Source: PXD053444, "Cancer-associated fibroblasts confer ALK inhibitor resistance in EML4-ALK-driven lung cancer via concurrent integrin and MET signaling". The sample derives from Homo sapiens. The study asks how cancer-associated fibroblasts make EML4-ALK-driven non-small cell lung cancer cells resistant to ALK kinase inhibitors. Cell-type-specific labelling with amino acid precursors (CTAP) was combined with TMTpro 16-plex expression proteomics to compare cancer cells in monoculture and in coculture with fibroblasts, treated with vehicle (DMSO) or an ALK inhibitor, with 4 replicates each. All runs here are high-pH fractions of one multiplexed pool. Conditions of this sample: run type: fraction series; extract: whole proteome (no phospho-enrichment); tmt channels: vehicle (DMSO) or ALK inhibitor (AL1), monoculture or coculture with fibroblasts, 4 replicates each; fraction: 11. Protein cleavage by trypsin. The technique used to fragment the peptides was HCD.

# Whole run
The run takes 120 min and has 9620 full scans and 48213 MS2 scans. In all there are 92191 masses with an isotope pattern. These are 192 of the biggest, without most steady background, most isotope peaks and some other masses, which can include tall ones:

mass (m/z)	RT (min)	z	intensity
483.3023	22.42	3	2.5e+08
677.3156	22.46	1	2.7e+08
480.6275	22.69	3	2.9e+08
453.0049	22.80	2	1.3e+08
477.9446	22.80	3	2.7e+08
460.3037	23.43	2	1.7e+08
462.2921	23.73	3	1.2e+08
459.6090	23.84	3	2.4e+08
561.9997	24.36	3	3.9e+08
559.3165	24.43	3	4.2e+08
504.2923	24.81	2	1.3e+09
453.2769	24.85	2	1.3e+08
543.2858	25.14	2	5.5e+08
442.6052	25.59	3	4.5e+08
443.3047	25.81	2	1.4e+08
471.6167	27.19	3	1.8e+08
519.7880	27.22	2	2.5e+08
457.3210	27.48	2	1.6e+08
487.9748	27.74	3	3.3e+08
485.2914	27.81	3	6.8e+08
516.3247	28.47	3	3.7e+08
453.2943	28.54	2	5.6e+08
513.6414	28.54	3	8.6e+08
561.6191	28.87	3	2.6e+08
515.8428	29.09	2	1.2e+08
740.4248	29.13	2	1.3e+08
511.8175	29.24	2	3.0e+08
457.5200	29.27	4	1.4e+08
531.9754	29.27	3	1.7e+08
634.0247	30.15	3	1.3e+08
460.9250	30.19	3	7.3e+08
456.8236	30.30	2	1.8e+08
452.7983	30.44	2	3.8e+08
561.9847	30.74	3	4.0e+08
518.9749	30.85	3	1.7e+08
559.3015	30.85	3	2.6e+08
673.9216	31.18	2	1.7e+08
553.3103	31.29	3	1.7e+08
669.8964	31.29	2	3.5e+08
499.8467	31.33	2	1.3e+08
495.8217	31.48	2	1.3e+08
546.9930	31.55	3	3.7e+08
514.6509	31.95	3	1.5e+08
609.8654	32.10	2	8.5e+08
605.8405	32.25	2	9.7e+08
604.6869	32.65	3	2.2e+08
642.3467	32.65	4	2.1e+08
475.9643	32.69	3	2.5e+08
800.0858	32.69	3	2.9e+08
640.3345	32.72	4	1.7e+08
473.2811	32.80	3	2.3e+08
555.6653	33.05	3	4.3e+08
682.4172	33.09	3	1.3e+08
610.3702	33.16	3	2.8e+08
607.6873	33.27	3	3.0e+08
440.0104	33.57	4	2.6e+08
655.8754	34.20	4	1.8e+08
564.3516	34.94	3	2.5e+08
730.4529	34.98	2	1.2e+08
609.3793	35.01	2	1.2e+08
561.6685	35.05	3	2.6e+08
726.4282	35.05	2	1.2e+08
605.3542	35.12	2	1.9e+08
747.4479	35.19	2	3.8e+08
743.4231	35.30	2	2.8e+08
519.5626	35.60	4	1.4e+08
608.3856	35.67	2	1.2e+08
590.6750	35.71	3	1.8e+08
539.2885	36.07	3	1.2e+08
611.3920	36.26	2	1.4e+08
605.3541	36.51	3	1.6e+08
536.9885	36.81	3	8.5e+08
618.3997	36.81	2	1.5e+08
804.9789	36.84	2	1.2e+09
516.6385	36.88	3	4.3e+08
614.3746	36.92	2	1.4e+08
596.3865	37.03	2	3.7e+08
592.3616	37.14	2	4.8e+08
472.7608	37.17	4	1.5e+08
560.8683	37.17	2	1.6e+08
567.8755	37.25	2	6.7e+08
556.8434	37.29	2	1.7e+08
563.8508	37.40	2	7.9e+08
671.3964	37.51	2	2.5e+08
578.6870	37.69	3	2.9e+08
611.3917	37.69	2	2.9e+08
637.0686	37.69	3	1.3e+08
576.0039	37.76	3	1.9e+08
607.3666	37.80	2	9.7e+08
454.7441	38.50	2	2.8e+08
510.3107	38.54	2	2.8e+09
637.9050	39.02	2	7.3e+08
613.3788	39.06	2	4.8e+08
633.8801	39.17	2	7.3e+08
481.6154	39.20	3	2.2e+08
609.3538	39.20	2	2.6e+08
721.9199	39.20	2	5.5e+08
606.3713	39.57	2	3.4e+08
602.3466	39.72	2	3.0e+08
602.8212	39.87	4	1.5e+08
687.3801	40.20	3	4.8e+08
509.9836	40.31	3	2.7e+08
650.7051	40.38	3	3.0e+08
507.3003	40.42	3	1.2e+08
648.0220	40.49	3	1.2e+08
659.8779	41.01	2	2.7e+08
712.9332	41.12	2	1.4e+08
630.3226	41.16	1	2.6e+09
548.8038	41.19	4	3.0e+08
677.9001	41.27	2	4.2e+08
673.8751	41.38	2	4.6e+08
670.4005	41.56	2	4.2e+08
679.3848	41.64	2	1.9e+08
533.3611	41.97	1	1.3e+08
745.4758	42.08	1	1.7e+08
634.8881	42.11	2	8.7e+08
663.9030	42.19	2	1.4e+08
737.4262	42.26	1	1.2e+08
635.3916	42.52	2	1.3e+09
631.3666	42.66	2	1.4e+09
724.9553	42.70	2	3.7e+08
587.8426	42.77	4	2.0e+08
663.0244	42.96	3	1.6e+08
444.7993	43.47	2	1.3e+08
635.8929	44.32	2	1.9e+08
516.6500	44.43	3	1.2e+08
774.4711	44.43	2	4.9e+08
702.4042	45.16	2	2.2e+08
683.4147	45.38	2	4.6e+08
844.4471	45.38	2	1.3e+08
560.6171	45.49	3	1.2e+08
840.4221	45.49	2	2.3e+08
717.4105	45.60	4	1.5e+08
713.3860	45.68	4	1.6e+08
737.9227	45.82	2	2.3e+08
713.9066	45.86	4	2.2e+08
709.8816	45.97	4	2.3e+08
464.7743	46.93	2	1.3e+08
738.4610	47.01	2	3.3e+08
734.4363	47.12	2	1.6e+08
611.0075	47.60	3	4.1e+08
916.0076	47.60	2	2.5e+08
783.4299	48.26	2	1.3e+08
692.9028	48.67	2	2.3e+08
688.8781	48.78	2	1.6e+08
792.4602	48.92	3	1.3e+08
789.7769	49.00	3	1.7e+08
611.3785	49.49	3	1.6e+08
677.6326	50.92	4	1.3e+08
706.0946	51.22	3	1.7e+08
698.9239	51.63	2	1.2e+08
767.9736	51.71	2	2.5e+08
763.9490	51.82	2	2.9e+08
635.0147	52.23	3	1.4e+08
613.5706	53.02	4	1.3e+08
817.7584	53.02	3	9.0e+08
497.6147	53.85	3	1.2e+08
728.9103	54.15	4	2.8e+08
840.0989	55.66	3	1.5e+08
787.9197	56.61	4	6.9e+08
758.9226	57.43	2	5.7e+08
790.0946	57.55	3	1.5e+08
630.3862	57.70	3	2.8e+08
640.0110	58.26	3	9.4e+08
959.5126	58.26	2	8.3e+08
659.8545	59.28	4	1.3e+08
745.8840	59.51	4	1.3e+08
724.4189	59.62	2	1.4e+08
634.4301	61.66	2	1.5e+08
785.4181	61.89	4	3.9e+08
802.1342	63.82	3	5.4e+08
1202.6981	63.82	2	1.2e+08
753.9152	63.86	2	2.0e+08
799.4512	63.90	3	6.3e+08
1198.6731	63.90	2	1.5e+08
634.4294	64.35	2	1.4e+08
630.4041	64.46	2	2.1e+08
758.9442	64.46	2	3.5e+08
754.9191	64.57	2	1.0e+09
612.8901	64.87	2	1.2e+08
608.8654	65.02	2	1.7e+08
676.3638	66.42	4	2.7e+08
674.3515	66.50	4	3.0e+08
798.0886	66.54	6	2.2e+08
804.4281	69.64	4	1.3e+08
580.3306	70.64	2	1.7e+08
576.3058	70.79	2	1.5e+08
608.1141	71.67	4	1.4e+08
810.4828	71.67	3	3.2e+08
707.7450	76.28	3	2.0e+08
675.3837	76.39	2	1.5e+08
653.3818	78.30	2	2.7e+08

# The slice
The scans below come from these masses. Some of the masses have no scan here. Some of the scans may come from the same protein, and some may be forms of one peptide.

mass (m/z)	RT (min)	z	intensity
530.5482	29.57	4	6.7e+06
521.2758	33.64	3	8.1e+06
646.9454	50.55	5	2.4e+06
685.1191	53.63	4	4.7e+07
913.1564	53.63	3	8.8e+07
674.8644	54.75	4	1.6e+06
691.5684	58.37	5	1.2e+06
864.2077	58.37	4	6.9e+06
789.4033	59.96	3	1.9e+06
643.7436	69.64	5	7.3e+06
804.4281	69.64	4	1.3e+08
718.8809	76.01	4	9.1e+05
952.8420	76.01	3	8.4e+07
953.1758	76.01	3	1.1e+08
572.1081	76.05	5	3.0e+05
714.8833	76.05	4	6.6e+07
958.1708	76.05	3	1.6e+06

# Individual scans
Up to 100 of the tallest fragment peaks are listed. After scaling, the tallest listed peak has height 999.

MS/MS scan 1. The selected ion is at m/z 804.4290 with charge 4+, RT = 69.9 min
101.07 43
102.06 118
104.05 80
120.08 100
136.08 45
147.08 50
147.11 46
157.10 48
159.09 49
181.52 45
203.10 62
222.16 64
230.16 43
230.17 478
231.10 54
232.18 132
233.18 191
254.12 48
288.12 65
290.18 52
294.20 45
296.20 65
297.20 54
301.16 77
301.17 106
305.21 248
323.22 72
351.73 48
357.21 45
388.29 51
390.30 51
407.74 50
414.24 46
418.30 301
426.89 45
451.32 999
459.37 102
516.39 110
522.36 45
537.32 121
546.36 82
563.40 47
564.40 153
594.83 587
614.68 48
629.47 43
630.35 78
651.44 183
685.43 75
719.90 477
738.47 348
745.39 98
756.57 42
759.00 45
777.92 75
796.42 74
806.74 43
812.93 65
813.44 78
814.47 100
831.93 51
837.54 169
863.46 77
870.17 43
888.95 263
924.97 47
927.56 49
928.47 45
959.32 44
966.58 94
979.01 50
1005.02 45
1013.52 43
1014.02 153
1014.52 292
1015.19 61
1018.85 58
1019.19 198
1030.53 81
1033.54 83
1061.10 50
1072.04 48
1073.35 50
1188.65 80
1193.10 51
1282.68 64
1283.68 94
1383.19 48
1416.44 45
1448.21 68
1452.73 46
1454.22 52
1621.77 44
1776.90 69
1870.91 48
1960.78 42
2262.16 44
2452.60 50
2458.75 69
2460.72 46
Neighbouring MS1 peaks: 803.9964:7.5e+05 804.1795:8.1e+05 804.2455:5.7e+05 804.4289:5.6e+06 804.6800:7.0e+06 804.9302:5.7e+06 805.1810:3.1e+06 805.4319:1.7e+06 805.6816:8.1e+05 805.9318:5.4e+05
Ions assigned:
y1: 451.32
y2: 564.40
y3: 651.44
y4: 738.47
y5: 837.54
y6: 966.58
y10 2+: 719.90
y12 2+: 812.93
y13 2+: 863.46
y16 2+: 1014.02
b1: 418.30
b2: 546.36
b3 2+: 351.73
b6 2+: 537.32
b7: 1188.65
b7 2+: 594.83
b8 2+: 630.35
b10 2+: 745.39
b13: 1776.90
b13 2+: 888.95
y16-H2O 2+: 1005.02
b3-NH3: 685.43
b4-NH3: 814.47
b4-NH3 2+: 407.74
b5-NH3: 927.56
a1: 390.30
int TE-CO: 203.10
int TE: 231.10
int DAT: 288.12
imm(Q): 101.07
imm(E): 102.06
imm(M): 104.05
tag ion: 305.21
y12 2+ iso1: 813.44
y16 2+ iso1: 1014.52
Possible sequences:
#1 (+304.21)-LQRELEDATETADAMNREVSSLK(+304.21) 99%

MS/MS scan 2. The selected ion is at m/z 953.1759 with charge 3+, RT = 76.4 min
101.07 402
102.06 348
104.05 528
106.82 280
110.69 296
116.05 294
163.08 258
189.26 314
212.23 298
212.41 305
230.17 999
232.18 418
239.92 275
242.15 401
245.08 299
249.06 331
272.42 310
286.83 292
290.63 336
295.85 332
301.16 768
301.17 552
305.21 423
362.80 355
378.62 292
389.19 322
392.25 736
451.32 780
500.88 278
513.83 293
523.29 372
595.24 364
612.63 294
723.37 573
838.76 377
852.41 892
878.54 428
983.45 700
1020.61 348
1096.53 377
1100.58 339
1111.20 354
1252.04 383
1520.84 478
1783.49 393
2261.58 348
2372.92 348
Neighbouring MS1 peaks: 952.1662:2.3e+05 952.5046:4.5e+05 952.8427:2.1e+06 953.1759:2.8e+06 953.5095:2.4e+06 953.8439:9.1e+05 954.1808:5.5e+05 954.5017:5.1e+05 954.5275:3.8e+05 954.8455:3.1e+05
Ions assigned:
y1: 451.32
y5: 878.54
y7: 1020.61
b1: 392.25
b2: 523.29
b4: 723.37
b5: 852.41
b6: 983.45
b7: 1096.53
imm(Q): 101.07
imm(E): 102.06
imm(M): 104.05
tag ion: 305.21
Possible sequences:
#1 (+304.21)-SMEAEMIQLQEELAAAERAK(+304.21) as its M+1 isotope 90%

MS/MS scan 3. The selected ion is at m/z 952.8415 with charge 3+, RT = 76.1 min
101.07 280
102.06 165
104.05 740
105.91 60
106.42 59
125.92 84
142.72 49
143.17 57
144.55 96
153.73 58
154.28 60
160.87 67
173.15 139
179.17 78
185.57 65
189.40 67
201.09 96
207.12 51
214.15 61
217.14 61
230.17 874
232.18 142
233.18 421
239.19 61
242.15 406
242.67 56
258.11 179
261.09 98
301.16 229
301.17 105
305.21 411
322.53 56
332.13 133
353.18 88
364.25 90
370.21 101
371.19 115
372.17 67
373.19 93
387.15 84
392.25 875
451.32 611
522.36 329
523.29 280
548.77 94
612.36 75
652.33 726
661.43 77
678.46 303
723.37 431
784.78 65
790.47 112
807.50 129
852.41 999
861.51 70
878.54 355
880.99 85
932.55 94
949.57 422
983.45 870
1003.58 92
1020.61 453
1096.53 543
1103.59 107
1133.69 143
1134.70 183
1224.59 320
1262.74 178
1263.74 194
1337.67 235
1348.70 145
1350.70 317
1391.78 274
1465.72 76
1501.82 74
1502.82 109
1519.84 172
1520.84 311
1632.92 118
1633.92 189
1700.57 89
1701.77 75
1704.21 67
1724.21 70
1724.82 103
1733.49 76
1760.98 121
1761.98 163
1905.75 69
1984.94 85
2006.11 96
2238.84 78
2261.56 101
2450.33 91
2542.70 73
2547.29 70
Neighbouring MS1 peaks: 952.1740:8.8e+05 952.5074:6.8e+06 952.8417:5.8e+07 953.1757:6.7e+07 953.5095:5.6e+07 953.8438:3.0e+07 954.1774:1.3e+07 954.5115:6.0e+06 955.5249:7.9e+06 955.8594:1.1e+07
Ions assigned:
y1: 451.32
y2: 522.36
y3: 678.46
y4: 807.50
y5: 878.54
y6: 949.57
y7: 1020.61
y8: 1133.69
y9: 1262.74
y10: 1391.78
y11: 1519.84
y12: 1632.92
y13: 1760.98
y13 2+: 880.99
b1: 392.25
b2: 523.29
b3: 652.33
b4: 723.37
b5: 852.41
b6: 983.45
b7: 1096.53
b8: 1224.59
b9: 1337.67
b10: 1465.72
y3-NH3: 661.43
y4-NH3: 790.47
y5-NH3: 861.51
y6-NH3: 932.55
y7-NH3: 1003.58
y11-H2O: 1501.82
y11-NH3: 1502.82
a1: 364.25
int EA: 201.09
int IQ-CO: 214.15
int IQ: 242.15
int QE: 258.11
int ME: 261.09
int MEA: 332.13
int LQE-H2O: 353.18
int QLQ: 370.21
int LQE: 371.19
int EEL: 372.17
int MIQ: 373.19
int QEE: 387.15
imm(Q): 101.07
imm(E): 102.06
imm(M): 104.05
tag ion: 305.21
y8 iso1: 1134.70
y9 iso1: 1263.74
y11 iso1: 1520.84
y12 iso1: 1633.92
y13 iso1: 1761.98
Possible sequences:
#1 (+304.21)-SMEAEMIQLQEELAAAERAK(+304.21) 99%

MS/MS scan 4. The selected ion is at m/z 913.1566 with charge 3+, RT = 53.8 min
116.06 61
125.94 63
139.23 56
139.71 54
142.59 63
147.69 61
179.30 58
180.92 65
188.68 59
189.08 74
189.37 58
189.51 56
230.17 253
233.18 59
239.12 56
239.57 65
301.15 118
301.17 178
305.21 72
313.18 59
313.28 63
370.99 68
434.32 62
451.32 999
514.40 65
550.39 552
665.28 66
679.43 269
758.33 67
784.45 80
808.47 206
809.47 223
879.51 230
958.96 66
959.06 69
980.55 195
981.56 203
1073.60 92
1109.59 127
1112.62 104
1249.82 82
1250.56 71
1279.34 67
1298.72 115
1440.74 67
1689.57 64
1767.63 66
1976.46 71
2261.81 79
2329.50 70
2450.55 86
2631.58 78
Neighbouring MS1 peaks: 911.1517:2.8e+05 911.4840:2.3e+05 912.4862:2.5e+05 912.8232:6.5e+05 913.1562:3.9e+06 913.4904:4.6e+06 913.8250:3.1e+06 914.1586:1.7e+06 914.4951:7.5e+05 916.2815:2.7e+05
Ions assigned:
y1: 451.32
y2: 550.39
y3: 679.43
y4: 808.47
y5: 879.51
y6: 980.55
y7: 1109.59
b4: 1112.62
b6: 1298.72
tag ion: 305.21
y6 iso1: 981.56
Possible sequences:
#1 (+304.21)-K(+304.21)MEDSVGC(+57.02)LETAEEVK(+304.21) 99%

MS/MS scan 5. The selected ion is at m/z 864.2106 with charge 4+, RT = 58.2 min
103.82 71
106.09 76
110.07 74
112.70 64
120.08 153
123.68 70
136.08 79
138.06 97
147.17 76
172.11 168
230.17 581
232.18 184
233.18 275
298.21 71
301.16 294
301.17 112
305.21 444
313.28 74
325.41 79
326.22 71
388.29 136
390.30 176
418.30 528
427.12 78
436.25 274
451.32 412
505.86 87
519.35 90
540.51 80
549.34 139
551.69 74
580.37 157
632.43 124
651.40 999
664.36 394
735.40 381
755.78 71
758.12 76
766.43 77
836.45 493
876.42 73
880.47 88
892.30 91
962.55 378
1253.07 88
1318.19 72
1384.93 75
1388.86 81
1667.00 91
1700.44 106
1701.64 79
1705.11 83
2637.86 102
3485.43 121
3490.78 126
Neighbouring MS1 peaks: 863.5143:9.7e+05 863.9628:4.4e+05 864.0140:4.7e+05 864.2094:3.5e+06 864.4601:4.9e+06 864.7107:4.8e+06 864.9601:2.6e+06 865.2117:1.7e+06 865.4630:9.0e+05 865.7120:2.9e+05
Ions assigned:
y1: 451.32
y2: 580.37
y3: 651.40
y4: 766.43
y5: 880.47
b1: 418.30
b2: 519.35
b3: 632.43
b6: 962.55
a1: 390.30
tag ion: 305.21
Possible sequences:
#1 (+304.21)-ITITNDQNRLTPEEIERM(+15.99)VNDAEK(+304.21) 90%

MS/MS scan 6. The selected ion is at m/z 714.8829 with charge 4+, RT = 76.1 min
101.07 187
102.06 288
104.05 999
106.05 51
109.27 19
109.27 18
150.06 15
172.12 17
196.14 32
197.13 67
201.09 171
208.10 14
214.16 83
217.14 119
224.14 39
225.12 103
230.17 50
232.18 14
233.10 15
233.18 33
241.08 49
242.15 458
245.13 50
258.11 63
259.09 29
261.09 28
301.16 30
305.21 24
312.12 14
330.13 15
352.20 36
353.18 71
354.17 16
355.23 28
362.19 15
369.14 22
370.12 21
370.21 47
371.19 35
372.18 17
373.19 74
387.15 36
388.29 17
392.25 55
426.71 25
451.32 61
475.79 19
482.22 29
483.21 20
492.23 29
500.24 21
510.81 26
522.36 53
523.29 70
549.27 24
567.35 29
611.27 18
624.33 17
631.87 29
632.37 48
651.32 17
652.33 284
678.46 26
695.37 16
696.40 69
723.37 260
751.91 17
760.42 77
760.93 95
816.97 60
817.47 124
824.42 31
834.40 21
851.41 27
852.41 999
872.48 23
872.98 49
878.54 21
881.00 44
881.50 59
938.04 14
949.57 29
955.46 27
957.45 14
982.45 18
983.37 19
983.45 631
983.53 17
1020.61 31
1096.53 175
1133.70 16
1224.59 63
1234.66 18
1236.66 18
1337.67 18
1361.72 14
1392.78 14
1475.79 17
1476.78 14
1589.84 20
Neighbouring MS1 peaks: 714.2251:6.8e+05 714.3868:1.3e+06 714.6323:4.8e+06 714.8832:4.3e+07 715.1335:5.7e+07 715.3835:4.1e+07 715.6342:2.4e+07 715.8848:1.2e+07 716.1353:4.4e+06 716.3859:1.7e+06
The same neutral mass as scan 3, at another charge and at about the same time. Recurring here: that scan's y1, y2, y3, y5, y6, y7, y8 and y13 2+.
Ions assigned:
y1: 451.32
y2: 522.36
y3: 678.46
y5: 878.54
y6: 949.57
y7: 1020.61
y7 2+: 510.81
y8: 1133.70
y8 2+: 567.35
y9 2+: 631.87
y10 2+: 696.40
y11 2+: 760.42
y12 2+: 816.97
y13 2+: 881.00
b1: 392.25
b2: 523.29
b3: 652.33
b4: 723.37
b5: 852.41
b6: 983.45
b7: 1096.53
b8: 1224.59
b9: 1337.67
y11-NH3 2+: 751.91
y13-NH3 2+: 872.48
b5-H2O: 834.40
a3: 624.33
a4: 695.37
a5: 824.42
a6: 955.46
int EA: 201.09
int IQ-CO: 214.16
int MI-CO: 217.14
int ME-CO: 233.10
int EE-H2O: 241.08
int IQ: 242.15
int MI: 245.13
int QE: 258.11
int EE: 259.09
int ME: 261.09
int EAE-H2O: 312.12
int EAE: 330.13
int LQE-H2O: 353.18
int EEL-H2O: 354.17
int IQL: 355.23
int QEE-H2O: 369.14
int QLQ: 370.21
int LQE: 371.19
int EEL: 372.18
int MIQ: 373.19
int QEE: 387.15
int LQEE: 500.24
imm(Q): 101.07
imm(E): 102.06
imm(M): 104.05
tag ion: 305.21
y11 2+ iso1: 760.93
y13 2+ iso1: 881.50
Possible sequences:
#1 (+304.21)-SMEAEMIQLQEELAAAERAK(+304.21) 99%

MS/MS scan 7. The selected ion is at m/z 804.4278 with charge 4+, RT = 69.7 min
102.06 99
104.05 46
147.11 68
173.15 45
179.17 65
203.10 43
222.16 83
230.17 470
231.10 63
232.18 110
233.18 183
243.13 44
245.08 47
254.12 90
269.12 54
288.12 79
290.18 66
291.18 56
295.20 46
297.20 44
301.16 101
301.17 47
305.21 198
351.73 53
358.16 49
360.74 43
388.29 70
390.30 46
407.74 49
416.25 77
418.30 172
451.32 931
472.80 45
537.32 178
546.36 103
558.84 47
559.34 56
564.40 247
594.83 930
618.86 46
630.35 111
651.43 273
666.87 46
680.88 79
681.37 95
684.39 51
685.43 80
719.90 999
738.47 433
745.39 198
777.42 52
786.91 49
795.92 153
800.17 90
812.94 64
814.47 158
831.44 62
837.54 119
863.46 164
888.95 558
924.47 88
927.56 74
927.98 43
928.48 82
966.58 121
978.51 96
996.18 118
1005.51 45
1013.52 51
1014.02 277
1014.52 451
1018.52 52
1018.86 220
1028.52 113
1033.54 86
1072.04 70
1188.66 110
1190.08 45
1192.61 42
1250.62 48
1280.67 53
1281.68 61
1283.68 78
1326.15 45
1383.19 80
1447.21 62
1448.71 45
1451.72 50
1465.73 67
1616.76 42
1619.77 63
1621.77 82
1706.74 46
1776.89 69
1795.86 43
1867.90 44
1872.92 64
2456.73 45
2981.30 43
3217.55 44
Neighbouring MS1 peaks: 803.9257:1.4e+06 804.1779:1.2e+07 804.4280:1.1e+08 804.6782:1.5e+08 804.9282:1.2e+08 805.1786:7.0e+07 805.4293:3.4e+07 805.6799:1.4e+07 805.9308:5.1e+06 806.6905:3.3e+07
Same precursor as scan 1 and at about the same time. Shared peaks include that scan's y3, y4, y5, y6, y10 2+, y12 2+, y13 2+ and y16 2+.
Ions assigned:
y1: 451.32
y2: 564.40
y3: 651.43
y4: 738.47
y5: 837.54
y6: 966.58
y8 2+: 618.86
y9 2+: 684.39
y10 2+: 719.90
y11 2+: 777.42
y12 2+: 812.94
y13 2+: 863.46
y14 2+: 927.98
y15 2+: 978.51
y16 2+: 1014.02
b1: 418.30
b2: 546.36
b3 2+: 351.73
b4 2+: 416.25
b5 2+: 472.80
b6 2+: 537.32
b7: 1188.66
b7 2+: 594.83
b8 2+: 630.35
b9 2+: 680.88
b10 2+: 745.39
b11 2+: 795.92
b12 2+: 831.44
b13: 1776.89
b13 2+: 888.95
b14 2+: 924.47
b21 2+: 1326.15
y16-NH3 2+: 1005.51
b3-NH3: 685.43
b4-NH3: 814.47
b4-NH3 2+: 407.74
b5-NH3: 927.56
b11-H2O 2+: 786.91
a1: 390.30
precursor-NH3 4+: 800.17
int TE-CO: 203.10
int TE: 231.10
int EL: 243.13
int ED: 245.08
int DAT: 288.12
int LED: 358.16
imm(E): 102.06
imm(M): 104.05
tag ion: 305.21
b9 2+ iso1: 681.37
y14 2+ iso1: 928.48
y16 2+ iso1: 1014.52
Possible sequences:
#1 (+304.21)-LQRELEDATETADAMNREVSSLK(+304.21) 99%

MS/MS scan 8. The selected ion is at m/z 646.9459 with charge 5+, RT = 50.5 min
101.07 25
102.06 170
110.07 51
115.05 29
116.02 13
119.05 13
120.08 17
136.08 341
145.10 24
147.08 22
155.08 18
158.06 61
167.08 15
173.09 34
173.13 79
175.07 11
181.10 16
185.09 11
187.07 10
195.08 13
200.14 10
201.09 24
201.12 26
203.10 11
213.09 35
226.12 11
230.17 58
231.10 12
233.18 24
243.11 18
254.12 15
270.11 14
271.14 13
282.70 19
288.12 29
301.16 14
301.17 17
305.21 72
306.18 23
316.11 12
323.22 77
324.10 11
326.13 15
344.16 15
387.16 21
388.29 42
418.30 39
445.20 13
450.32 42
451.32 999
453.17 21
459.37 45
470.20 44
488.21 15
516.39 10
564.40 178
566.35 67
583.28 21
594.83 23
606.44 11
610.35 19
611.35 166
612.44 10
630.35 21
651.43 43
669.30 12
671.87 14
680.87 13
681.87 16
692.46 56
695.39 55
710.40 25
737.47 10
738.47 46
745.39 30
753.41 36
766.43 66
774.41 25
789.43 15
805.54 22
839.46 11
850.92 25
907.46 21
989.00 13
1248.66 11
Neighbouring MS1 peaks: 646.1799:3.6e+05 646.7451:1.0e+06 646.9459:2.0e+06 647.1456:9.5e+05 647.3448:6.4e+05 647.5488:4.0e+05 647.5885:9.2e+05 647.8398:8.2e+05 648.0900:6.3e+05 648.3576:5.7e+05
Relative to scan 1, the neutral mass is about 16.01 Da heavier. Recurring here: scan 1's b1, b7 2+, b8 2+, b10 2+, y1, y2, y3 and y4.
Ions assigned:
y1: 451.32
y2: 564.40
y2 2+: 282.70
y3: 651.43
y4: 738.47
b1: 418.30
b7 2+: 594.83
b8 2+: 630.35
b9 2+: 680.87
b10 2+: 745.39
y8-NH3 2+: 610.35
b9-H2O 2+: 671.87
int DAT-H2O: 270.11
int DAT: 288.12
int EDA: 316.11
imm(Q): 101.07
imm(E): 102.06
tag ion: 305.21
Possible sequences:
#1 (+304.21)-LQRELEDATETADAM(+15.99)NREVSSLK(+304.21) 90%

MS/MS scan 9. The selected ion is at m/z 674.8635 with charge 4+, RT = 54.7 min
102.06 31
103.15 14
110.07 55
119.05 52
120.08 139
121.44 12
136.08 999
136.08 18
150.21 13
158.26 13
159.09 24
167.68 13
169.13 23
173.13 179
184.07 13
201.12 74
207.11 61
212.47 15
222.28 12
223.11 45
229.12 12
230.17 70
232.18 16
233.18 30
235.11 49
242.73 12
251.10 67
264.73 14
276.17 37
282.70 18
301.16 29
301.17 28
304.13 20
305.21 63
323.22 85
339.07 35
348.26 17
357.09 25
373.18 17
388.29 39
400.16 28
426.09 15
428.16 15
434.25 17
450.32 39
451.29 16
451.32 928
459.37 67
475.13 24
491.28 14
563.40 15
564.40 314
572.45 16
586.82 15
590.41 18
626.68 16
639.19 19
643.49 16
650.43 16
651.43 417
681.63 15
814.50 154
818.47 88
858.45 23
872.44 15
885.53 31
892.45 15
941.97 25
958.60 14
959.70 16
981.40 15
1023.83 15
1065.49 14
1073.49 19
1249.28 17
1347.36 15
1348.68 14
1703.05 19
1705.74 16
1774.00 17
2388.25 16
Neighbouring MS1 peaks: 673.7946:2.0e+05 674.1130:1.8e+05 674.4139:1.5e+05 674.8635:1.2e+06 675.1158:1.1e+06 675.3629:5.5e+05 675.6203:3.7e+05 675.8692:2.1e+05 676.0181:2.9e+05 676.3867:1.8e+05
Ions assigned:
y1: 451.32
y2: 564.40
y2 2+: 282.70
y3: 651.43
y4: 814.50
y5: 885.53
b1: 434.25
b4: 818.47
b13 2+: 941.97
b7-H2O 2+: 586.82
int SL-CO: 173.13
int SL: 201.12
int YA-CO: 207.11
int SY-CO: 223.11
int ID: 229.12
int YA: 235.11
int SY: 251.10
int DTR: 373.18
imm(E): 102.06
imm(Y): 136.08
tag ion: 305.21
Possible sequences:
#1 (+304.21)-ERIDTRN(+0.98)ELESYAYSLK(+304.21) 75%

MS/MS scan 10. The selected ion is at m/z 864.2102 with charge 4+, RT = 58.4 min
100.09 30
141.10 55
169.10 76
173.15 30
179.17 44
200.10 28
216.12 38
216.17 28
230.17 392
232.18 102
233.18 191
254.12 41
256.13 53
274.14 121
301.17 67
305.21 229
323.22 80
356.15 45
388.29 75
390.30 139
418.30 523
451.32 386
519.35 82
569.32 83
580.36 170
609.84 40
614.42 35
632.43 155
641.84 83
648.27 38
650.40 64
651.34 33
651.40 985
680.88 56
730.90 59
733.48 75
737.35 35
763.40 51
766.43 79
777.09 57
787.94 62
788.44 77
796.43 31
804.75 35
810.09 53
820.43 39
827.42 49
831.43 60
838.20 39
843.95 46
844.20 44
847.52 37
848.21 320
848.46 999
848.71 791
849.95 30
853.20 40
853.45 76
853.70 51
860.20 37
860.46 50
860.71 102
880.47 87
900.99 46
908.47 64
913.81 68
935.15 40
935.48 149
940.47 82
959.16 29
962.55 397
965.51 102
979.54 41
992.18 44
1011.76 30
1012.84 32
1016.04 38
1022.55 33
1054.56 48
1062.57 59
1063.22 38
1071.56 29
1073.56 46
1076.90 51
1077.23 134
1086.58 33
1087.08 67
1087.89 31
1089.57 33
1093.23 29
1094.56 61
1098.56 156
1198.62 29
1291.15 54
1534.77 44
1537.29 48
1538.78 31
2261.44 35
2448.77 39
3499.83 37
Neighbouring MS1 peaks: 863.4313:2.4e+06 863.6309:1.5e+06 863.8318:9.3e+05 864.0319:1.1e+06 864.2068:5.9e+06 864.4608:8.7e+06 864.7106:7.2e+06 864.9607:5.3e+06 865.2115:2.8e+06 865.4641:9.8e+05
Same precursor as scan 5 and at about the same time. Recurring here: that scan's b2, b3, b6, y1, y2, y3, y4 and y5.
Ions assigned:
y1: 451.32
y2: 580.36
y3: 651.40
y4: 766.43
y5: 880.47
y6: 979.54
y8 2+: 641.84
y11 2+: 827.42
y13 2+: 940.47
y18 3+: 831.43
y23 3+: 1012.84
b1: 418.30
b2: 519.35
b3: 632.43
b4: 733.48
b5: 847.52
b6: 962.55
b9 2+: 680.88
b11 2+: 787.94
b13 2+: 900.99
b14 2+: 965.51
b16 2+: 1086.58
b21 3+: 935.15
y7-CH4SO: 1062.57
y8-CH4SO 2+: 609.84
y13-CH4SO 2+: 908.47
b3-H2O: 614.42
a1: 390.30
precursor-CH4SO 4+: 848.21
int PEE: 356.15
tag ion: 305.21
b11 2+ iso1: 788.44
precursor-CH4SO 4+ iso1: 848.46
precursor-CH4SO 4+ iso2: 848.71
b16 2+ iso1: 1087.08
Possible sequences:
#1 (+304.21)-ITITNDQNRLTPEEIERM(+15.99)VNDAEK(+304.21) 99%

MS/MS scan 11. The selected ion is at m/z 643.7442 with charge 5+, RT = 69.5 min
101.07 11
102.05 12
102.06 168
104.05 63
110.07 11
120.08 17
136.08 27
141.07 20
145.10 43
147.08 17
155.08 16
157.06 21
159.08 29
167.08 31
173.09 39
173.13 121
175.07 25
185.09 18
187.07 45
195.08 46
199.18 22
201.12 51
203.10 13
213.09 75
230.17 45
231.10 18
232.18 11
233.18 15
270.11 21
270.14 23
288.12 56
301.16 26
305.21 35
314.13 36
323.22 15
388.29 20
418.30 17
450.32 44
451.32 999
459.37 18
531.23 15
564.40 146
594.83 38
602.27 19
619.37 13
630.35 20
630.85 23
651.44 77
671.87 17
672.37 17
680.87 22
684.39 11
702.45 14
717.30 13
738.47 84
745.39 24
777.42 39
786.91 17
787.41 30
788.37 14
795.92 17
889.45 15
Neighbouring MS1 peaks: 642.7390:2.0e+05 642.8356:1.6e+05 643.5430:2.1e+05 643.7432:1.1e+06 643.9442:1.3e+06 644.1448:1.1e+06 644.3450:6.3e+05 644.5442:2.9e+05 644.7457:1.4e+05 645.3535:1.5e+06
The same neutral mass as scan 1, in a different charge state and at about the same time. Shared peaks include that scan's b1, b7 2+, b8 2+, b10 2+, y1, y2, y3 and y4.
Ions assigned:
y1: 451.32
y2: 564.40
y3: 651.44
y4: 738.47
y9 2+: 684.39
y11 2+: 777.42
b1: 418.30
b7 2+: 594.83
b8 2+: 630.35
b9 2+: 680.87
b10 2+: 745.39
b11 2+: 795.92
b9-H2O 2+: 671.87
b11-H2O 2+: 786.91
b11-NH3 2+: 787.41
int AT-CO: 145.10
int SS-CO: 147.08
int AT-H2O: 155.08
int SS-H2O: 157.06
int DA-CO: 159.08
int AT: 173.09
int SL-CO: 173.13
int SS: 175.07
int DA: 187.07
int SL: 201.12
int TE-CO: 203.10
int TE-H2O: 213.09
int TE: 231.10
int DAT-H2O: 270.11
int DAT: 288.12
int MNRE: 531.23
imm(Q): 101.07
imm(E): 102.06
imm(M): 104.05
tag ion: 305.21
b8 2+ iso1: 630.85
b9-H2O 2+ iso1: 672.37
Possible sequences:
#1 (+304.21)-LQRELEDATETADAMNREVSSLK(+304.21) 99%

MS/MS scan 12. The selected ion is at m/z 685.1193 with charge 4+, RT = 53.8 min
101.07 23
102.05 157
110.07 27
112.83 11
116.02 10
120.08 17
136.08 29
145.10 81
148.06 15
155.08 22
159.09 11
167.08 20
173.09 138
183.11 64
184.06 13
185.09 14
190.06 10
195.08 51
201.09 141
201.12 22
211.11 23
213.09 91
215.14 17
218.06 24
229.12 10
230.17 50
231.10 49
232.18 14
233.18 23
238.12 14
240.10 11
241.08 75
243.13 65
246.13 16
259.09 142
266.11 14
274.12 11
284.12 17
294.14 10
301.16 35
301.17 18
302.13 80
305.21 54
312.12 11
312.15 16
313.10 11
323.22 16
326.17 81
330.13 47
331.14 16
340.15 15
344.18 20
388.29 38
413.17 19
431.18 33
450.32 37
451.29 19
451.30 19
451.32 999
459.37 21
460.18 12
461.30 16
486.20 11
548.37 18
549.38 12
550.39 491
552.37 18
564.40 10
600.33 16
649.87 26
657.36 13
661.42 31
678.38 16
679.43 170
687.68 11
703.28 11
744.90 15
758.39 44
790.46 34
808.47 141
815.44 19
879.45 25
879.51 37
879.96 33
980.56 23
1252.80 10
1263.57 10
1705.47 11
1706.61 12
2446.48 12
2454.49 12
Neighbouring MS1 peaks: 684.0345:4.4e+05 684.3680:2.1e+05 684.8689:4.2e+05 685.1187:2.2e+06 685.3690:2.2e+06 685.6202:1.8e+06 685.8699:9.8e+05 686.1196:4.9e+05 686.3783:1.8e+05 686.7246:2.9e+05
The same neutral mass as scan 4, at another charge and at about the same time. Recurring here: that scan's y1, y2, y3, y4, y5 and y6.
Ions assigned:
y1: 451.32
y2: 550.39
y3: 679.43
y4: 808.47
y5: 879.51
y6: 980.56
b5 2+: 600.33
b6 2+: 649.87
b7 2+: 678.38
b8 2+: 758.39
b10 2+: 879.45
y3-H2O: 661.42
y4-H2O: 790.46
int TA-CO: 145.10
int TA-H2O: 155.08
int TA: 173.09
int GC(+57.02)-CO: 190.06
int AE: 201.09
int EV-CO: 201.12
int EV-H2O: 211.11
int ET-H2O: 213.09
int LE-CO: 215.14
int GC(+57.02): 218.06
int EV: 229.12
int ET: 231.10
int EE-H2O: 241.08
int LE: 243.13
int C(+57.02)L-CO: 246.13
int EE: 259.09
int C(+57.02)L: 274.12
int DSV-H2O: 284.12
int DSV: 302.13
int AEE-H2O: 312.12
int LET-H2O: 326.17
int AEE: 330.13
int GC(+57.02)L: 331.14
int LET: 344.18
int EDSV: 431.18
int GC(+57.02)LE: 460.18
imm(E): 102.05
tag ion: 305.21
b10 2+ iso1: 879.96
Possible sequences:
#1 (+304.21)-K(+304.21)MEDSVGC(+57.02)LETAEEVK(+304.21) 99%

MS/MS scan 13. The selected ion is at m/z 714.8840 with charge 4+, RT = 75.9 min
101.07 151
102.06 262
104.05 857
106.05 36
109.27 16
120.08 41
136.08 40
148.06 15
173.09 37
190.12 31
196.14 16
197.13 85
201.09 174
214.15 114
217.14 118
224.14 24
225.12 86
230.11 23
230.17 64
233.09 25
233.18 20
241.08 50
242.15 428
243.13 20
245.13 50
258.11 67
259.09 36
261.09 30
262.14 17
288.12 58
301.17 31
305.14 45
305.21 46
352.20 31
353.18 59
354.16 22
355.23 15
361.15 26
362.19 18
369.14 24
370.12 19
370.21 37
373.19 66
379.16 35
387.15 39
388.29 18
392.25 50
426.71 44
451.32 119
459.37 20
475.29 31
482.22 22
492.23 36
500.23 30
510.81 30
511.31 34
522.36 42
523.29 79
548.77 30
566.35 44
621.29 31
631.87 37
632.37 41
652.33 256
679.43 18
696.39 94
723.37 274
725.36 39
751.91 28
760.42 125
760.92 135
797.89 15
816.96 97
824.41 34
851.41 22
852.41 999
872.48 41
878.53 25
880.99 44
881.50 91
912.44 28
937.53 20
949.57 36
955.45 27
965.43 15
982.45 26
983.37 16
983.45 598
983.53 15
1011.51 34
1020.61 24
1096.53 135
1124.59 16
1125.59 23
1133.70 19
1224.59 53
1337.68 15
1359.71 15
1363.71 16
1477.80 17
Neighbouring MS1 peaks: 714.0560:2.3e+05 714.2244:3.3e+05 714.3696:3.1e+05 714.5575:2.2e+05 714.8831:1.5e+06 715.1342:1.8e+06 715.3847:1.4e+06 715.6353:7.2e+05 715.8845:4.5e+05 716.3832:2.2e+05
Same neutral mass as scan 3, in a different charge state and at about the same time. The peaks in common include scan 3's b9, y1, y2, y5, y6, y7, y8 and y13 2+.
Ions assigned:
y1: 451.32
y2: 522.36
y5: 878.53
y6: 949.57
y6 2+: 475.29
y7: 1020.61
y7 2+: 510.81
y8: 1133.70
y9 2+: 631.87
y10 2+: 696.39
y11 2+: 760.42
y12 2+: 816.96
y13 2+: 880.99
y14 2+: 937.53
b1: 392.25
b2: 523.29
b3: 652.33
b4: 723.37
b5: 852.41
b6: 983.45
b7: 1096.53
b8: 1224.59
b9: 1337.68
y11-NH3 2+: 751.91
y13-NH3 2+: 872.48
b6-H2O: 965.43
a5: 824.41
a6: 955.45
int EA-CO: 173.09
int EA: 201.09
int IQ-CO: 214.15
int MI-CO: 217.14
int EL-H2O: 225.12
int QE-CO: 230.11
int ME-CO: 233.09
int EE-H2O: 241.08
int IQ: 242.15
int EL: 243.13
int MI: 245.13
int QE: 258.11
int EE: 259.09
int ME: 261.09
int IQL: 355.23
int QEE-H2O: 369.14
int QLQ: 370.21
int MIQ: 373.19
int QEE: 387.15
int LQEE: 500.23
imm(Q): 101.07
imm(E): 102.06
imm(M): 104.05
tag ion: 305.21
y7 2+ iso1: 511.31
y9 2+ iso1: 632.37
y11 2+ iso1: 760.92
y13 2+ iso1: 881.50
Possible sequences:
#1 (+304.21)-SMEAEMIQLQEELAAAERAK(+304.21) 99%

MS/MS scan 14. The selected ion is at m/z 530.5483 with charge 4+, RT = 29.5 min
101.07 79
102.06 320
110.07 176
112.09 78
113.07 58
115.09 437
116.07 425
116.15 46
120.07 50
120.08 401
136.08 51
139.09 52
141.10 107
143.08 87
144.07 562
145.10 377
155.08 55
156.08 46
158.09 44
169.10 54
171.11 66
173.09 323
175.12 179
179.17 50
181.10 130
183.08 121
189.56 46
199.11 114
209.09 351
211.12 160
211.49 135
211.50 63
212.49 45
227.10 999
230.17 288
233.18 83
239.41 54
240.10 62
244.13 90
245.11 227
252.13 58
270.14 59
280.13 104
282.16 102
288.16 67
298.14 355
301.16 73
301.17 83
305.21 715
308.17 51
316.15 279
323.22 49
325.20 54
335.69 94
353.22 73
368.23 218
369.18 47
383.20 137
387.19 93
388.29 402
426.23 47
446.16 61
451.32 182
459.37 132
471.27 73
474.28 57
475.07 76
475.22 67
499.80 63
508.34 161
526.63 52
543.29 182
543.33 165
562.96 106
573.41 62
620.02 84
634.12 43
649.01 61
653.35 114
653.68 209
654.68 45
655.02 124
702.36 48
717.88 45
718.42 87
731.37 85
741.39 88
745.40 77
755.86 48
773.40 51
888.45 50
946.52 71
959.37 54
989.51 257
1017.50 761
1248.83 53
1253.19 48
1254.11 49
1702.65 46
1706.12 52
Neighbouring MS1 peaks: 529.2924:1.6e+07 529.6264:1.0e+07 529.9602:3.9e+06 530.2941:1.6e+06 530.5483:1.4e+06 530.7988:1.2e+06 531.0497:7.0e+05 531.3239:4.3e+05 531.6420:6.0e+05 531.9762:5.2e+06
Ions assigned:
y1: 451.32
y2: 508.34
y8 3+: 368.23
b1: 144.07
b2: 245.11
b3: 316.15
b4: 387.19
b5: 543.29
b7: 741.39
b8: 888.45
b9: 1017.50
y8-NH3 2+: 543.33
b2-H2O: 227.10
b3-H2O: 298.14
b4-H2O: 369.18
a1: 116.07
a3: 288.16
a9: 989.51
int TAA: 244.13
int ARP: 325.20
int PTFE: 475.22
imm(E): 102.06
imm(R-NH3): 112.09
imm(F): 120.08
tag ion: 305.21
Possible sequences:
#1 (+42.01)-TTAARPTFEPARGGRGK(+304.21) 99%

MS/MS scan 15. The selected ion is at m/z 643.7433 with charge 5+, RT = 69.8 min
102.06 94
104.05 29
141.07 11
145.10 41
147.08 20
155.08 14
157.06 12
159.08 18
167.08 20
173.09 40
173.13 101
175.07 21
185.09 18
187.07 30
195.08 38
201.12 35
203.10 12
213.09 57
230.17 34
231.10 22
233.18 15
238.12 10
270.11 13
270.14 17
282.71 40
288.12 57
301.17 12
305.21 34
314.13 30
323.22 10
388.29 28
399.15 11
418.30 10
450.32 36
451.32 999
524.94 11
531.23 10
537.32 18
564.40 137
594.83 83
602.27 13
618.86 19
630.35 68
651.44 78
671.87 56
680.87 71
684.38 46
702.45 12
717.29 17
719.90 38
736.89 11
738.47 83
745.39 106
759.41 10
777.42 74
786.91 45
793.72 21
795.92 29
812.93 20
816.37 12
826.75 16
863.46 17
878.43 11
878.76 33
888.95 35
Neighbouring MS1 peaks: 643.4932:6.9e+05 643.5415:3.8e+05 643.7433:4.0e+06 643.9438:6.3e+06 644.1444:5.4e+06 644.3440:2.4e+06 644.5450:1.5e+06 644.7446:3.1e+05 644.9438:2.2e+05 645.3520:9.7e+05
The same neutral mass as scan 7, at another charge and at about the same time. Shared peaks include scan 7's y3, y4, y8 2+, y9 2+, y10 2+, y11 2+, y12 2+ and y13 2+.
Ions assigned:
y1: 451.32
y2: 564.40
y2 2+: 282.71
y3: 651.44
y4: 738.47
y8 2+: 618.86
y9 2+: 684.38
y10 2+: 719.90
y11 2+: 777.42
y12 2+: 812.93
y13 2+: 863.46
b1: 418.30
b6 2+: 537.32
b7 2+: 594.83
b8 2+: 630.35
b9 2+: 680.87
b10 2+: 745.39
b11 2+: 795.92
b13 2+: 888.95
b9-H2O 2+: 671.87
b11-H2O 2+: 786.91
int AT-CO: 145.10
int SS-CO: 147.08
int AT-H2O: 155.08
int SS-H2O: 157.06
int DA-CO: 159.08
int AT: 173.09
int SL-CO: 173.13
int SS: 175.07
int DA: 187.07
int SL: 201.12
int TE-CO: 203.10
int TE-H2O: 213.09
int TE: 231.10
int DAT-H2O: 270.11
int DAT: 288.12
int MNRE: 531.23
imm(E): 102.06
imm(M): 104.05
tag ion: 305.21
Possible sequences:
#1 (+304.21)-LQRELEDATETADAMNREVSSLK(+304.21) 99%

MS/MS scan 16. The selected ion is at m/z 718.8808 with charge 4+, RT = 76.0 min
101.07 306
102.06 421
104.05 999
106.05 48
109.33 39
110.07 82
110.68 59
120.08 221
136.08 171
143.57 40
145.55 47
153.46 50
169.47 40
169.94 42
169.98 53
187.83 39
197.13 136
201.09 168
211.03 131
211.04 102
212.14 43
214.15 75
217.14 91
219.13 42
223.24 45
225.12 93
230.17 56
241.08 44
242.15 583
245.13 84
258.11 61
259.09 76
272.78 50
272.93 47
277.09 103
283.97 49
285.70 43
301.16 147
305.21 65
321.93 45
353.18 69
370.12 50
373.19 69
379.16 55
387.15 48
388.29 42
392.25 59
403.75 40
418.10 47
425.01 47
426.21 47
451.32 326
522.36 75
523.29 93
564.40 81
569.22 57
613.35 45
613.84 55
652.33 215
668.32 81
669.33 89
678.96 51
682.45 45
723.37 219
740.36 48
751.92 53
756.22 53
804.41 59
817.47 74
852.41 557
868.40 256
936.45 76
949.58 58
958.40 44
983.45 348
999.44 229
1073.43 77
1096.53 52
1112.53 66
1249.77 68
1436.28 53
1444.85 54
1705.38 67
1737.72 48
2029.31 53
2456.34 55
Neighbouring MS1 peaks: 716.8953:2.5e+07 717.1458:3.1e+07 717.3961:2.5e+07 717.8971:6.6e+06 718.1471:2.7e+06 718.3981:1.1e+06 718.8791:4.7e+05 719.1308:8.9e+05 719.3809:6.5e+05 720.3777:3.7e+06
Against scan 13, this peptide measures about 15.99 Da heavier. Shared peaks include that scan's b1, b2, b3, b4, b5, y1, y2 and y6. Shifted by that mass: that scan's b6 to 999.44, b7 to 1112.53.
Ions assigned:
y1: 451.32
y2: 522.36
y6: 949.58
b1: 392.25
b2: 523.29
b3: 652.33
b4: 723.37
b5: 852.41
b6: 999.44
b7: 1112.53
y11-NH3 2+: 751.92
int QEE: 387.15
imm(Q): 101.07
imm(E): 102.06
imm(M): 104.05
tag ion: 305.21
Possible sequences:
#1 (+304.21)-SMEAEM(+15.99)IQLQEELAAAERAK(+304.21) 99%

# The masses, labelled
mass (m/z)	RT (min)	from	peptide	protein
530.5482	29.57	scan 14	(+42.01)-TTAARPTFEPARGGRGK(+304.21)	CWC15
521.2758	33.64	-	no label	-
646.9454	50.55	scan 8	(+304.21)-LQRELEDATETADAM(+15.99)NREVSSLK(+304.21)	MYH9
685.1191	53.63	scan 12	(+304.21)-K(+304.21)MEDSVGC(+57.02)LETAEEVK(+304.21)	MYH9
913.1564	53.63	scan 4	(+304.21)-K(+304.21)MEDSVGC(+57.02)LETAEEVK(+304.21)	MYH9
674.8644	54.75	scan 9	(+304.21)-ERIDTRN(+0.98)ELESYAYSLK(+304.21) (uncertain)	HSPA5, if the peptide is right
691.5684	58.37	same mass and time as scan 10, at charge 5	(+304.21)-ITITNDQNRLTPEEIERM(+15.99)VNDAEK(+304.21)	HSPA5
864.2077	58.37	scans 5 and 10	(+304.21)-ITITNDQNRLTPEEIERM(+15.99)VNDAEK(+304.21)	HSPA5
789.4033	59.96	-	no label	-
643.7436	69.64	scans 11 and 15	(+304.21)-LQRELEDATETADAMNREVSSLK(+304.21)	MYH9
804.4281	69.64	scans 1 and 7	(+304.21)-LQRELEDATETADAMNREVSSLK(+304.21)	MYH9
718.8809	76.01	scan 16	(+304.21)-SMEAEM(+15.99)IQLQEELAAAERAK(+304.21)	MYH9
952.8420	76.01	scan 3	(+304.21)-SMEAEMIQLQEELAAAERAK(+304.21)	MYH9
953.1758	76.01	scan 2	(+304.21)-SMEAEMIQLQEELAAAERAK(+304.21) as its M+1 isotope	MYH9
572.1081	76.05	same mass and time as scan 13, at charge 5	(+304.21)-SMEAEMIQLQEELAAAERAK(+304.21)	MYH9
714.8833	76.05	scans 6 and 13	(+304.21)-SMEAEMIQLQEELAAAERAK(+304.21)	MYH9
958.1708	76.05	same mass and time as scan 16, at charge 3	(+304.21)-SMEAEM(+15.99)IQLQEELAAAERAK(+304.21)	MYH9

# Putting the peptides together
- Scans 1, 2, 3, 4, 6, 7, 8, 11, 12, 13, 15 and 16: 3 peptides of Myosin-9 (MYH9, P35579). These scans cover residues 1372-1387, 1677-1696 and 1896-1918 of its 1960 residues.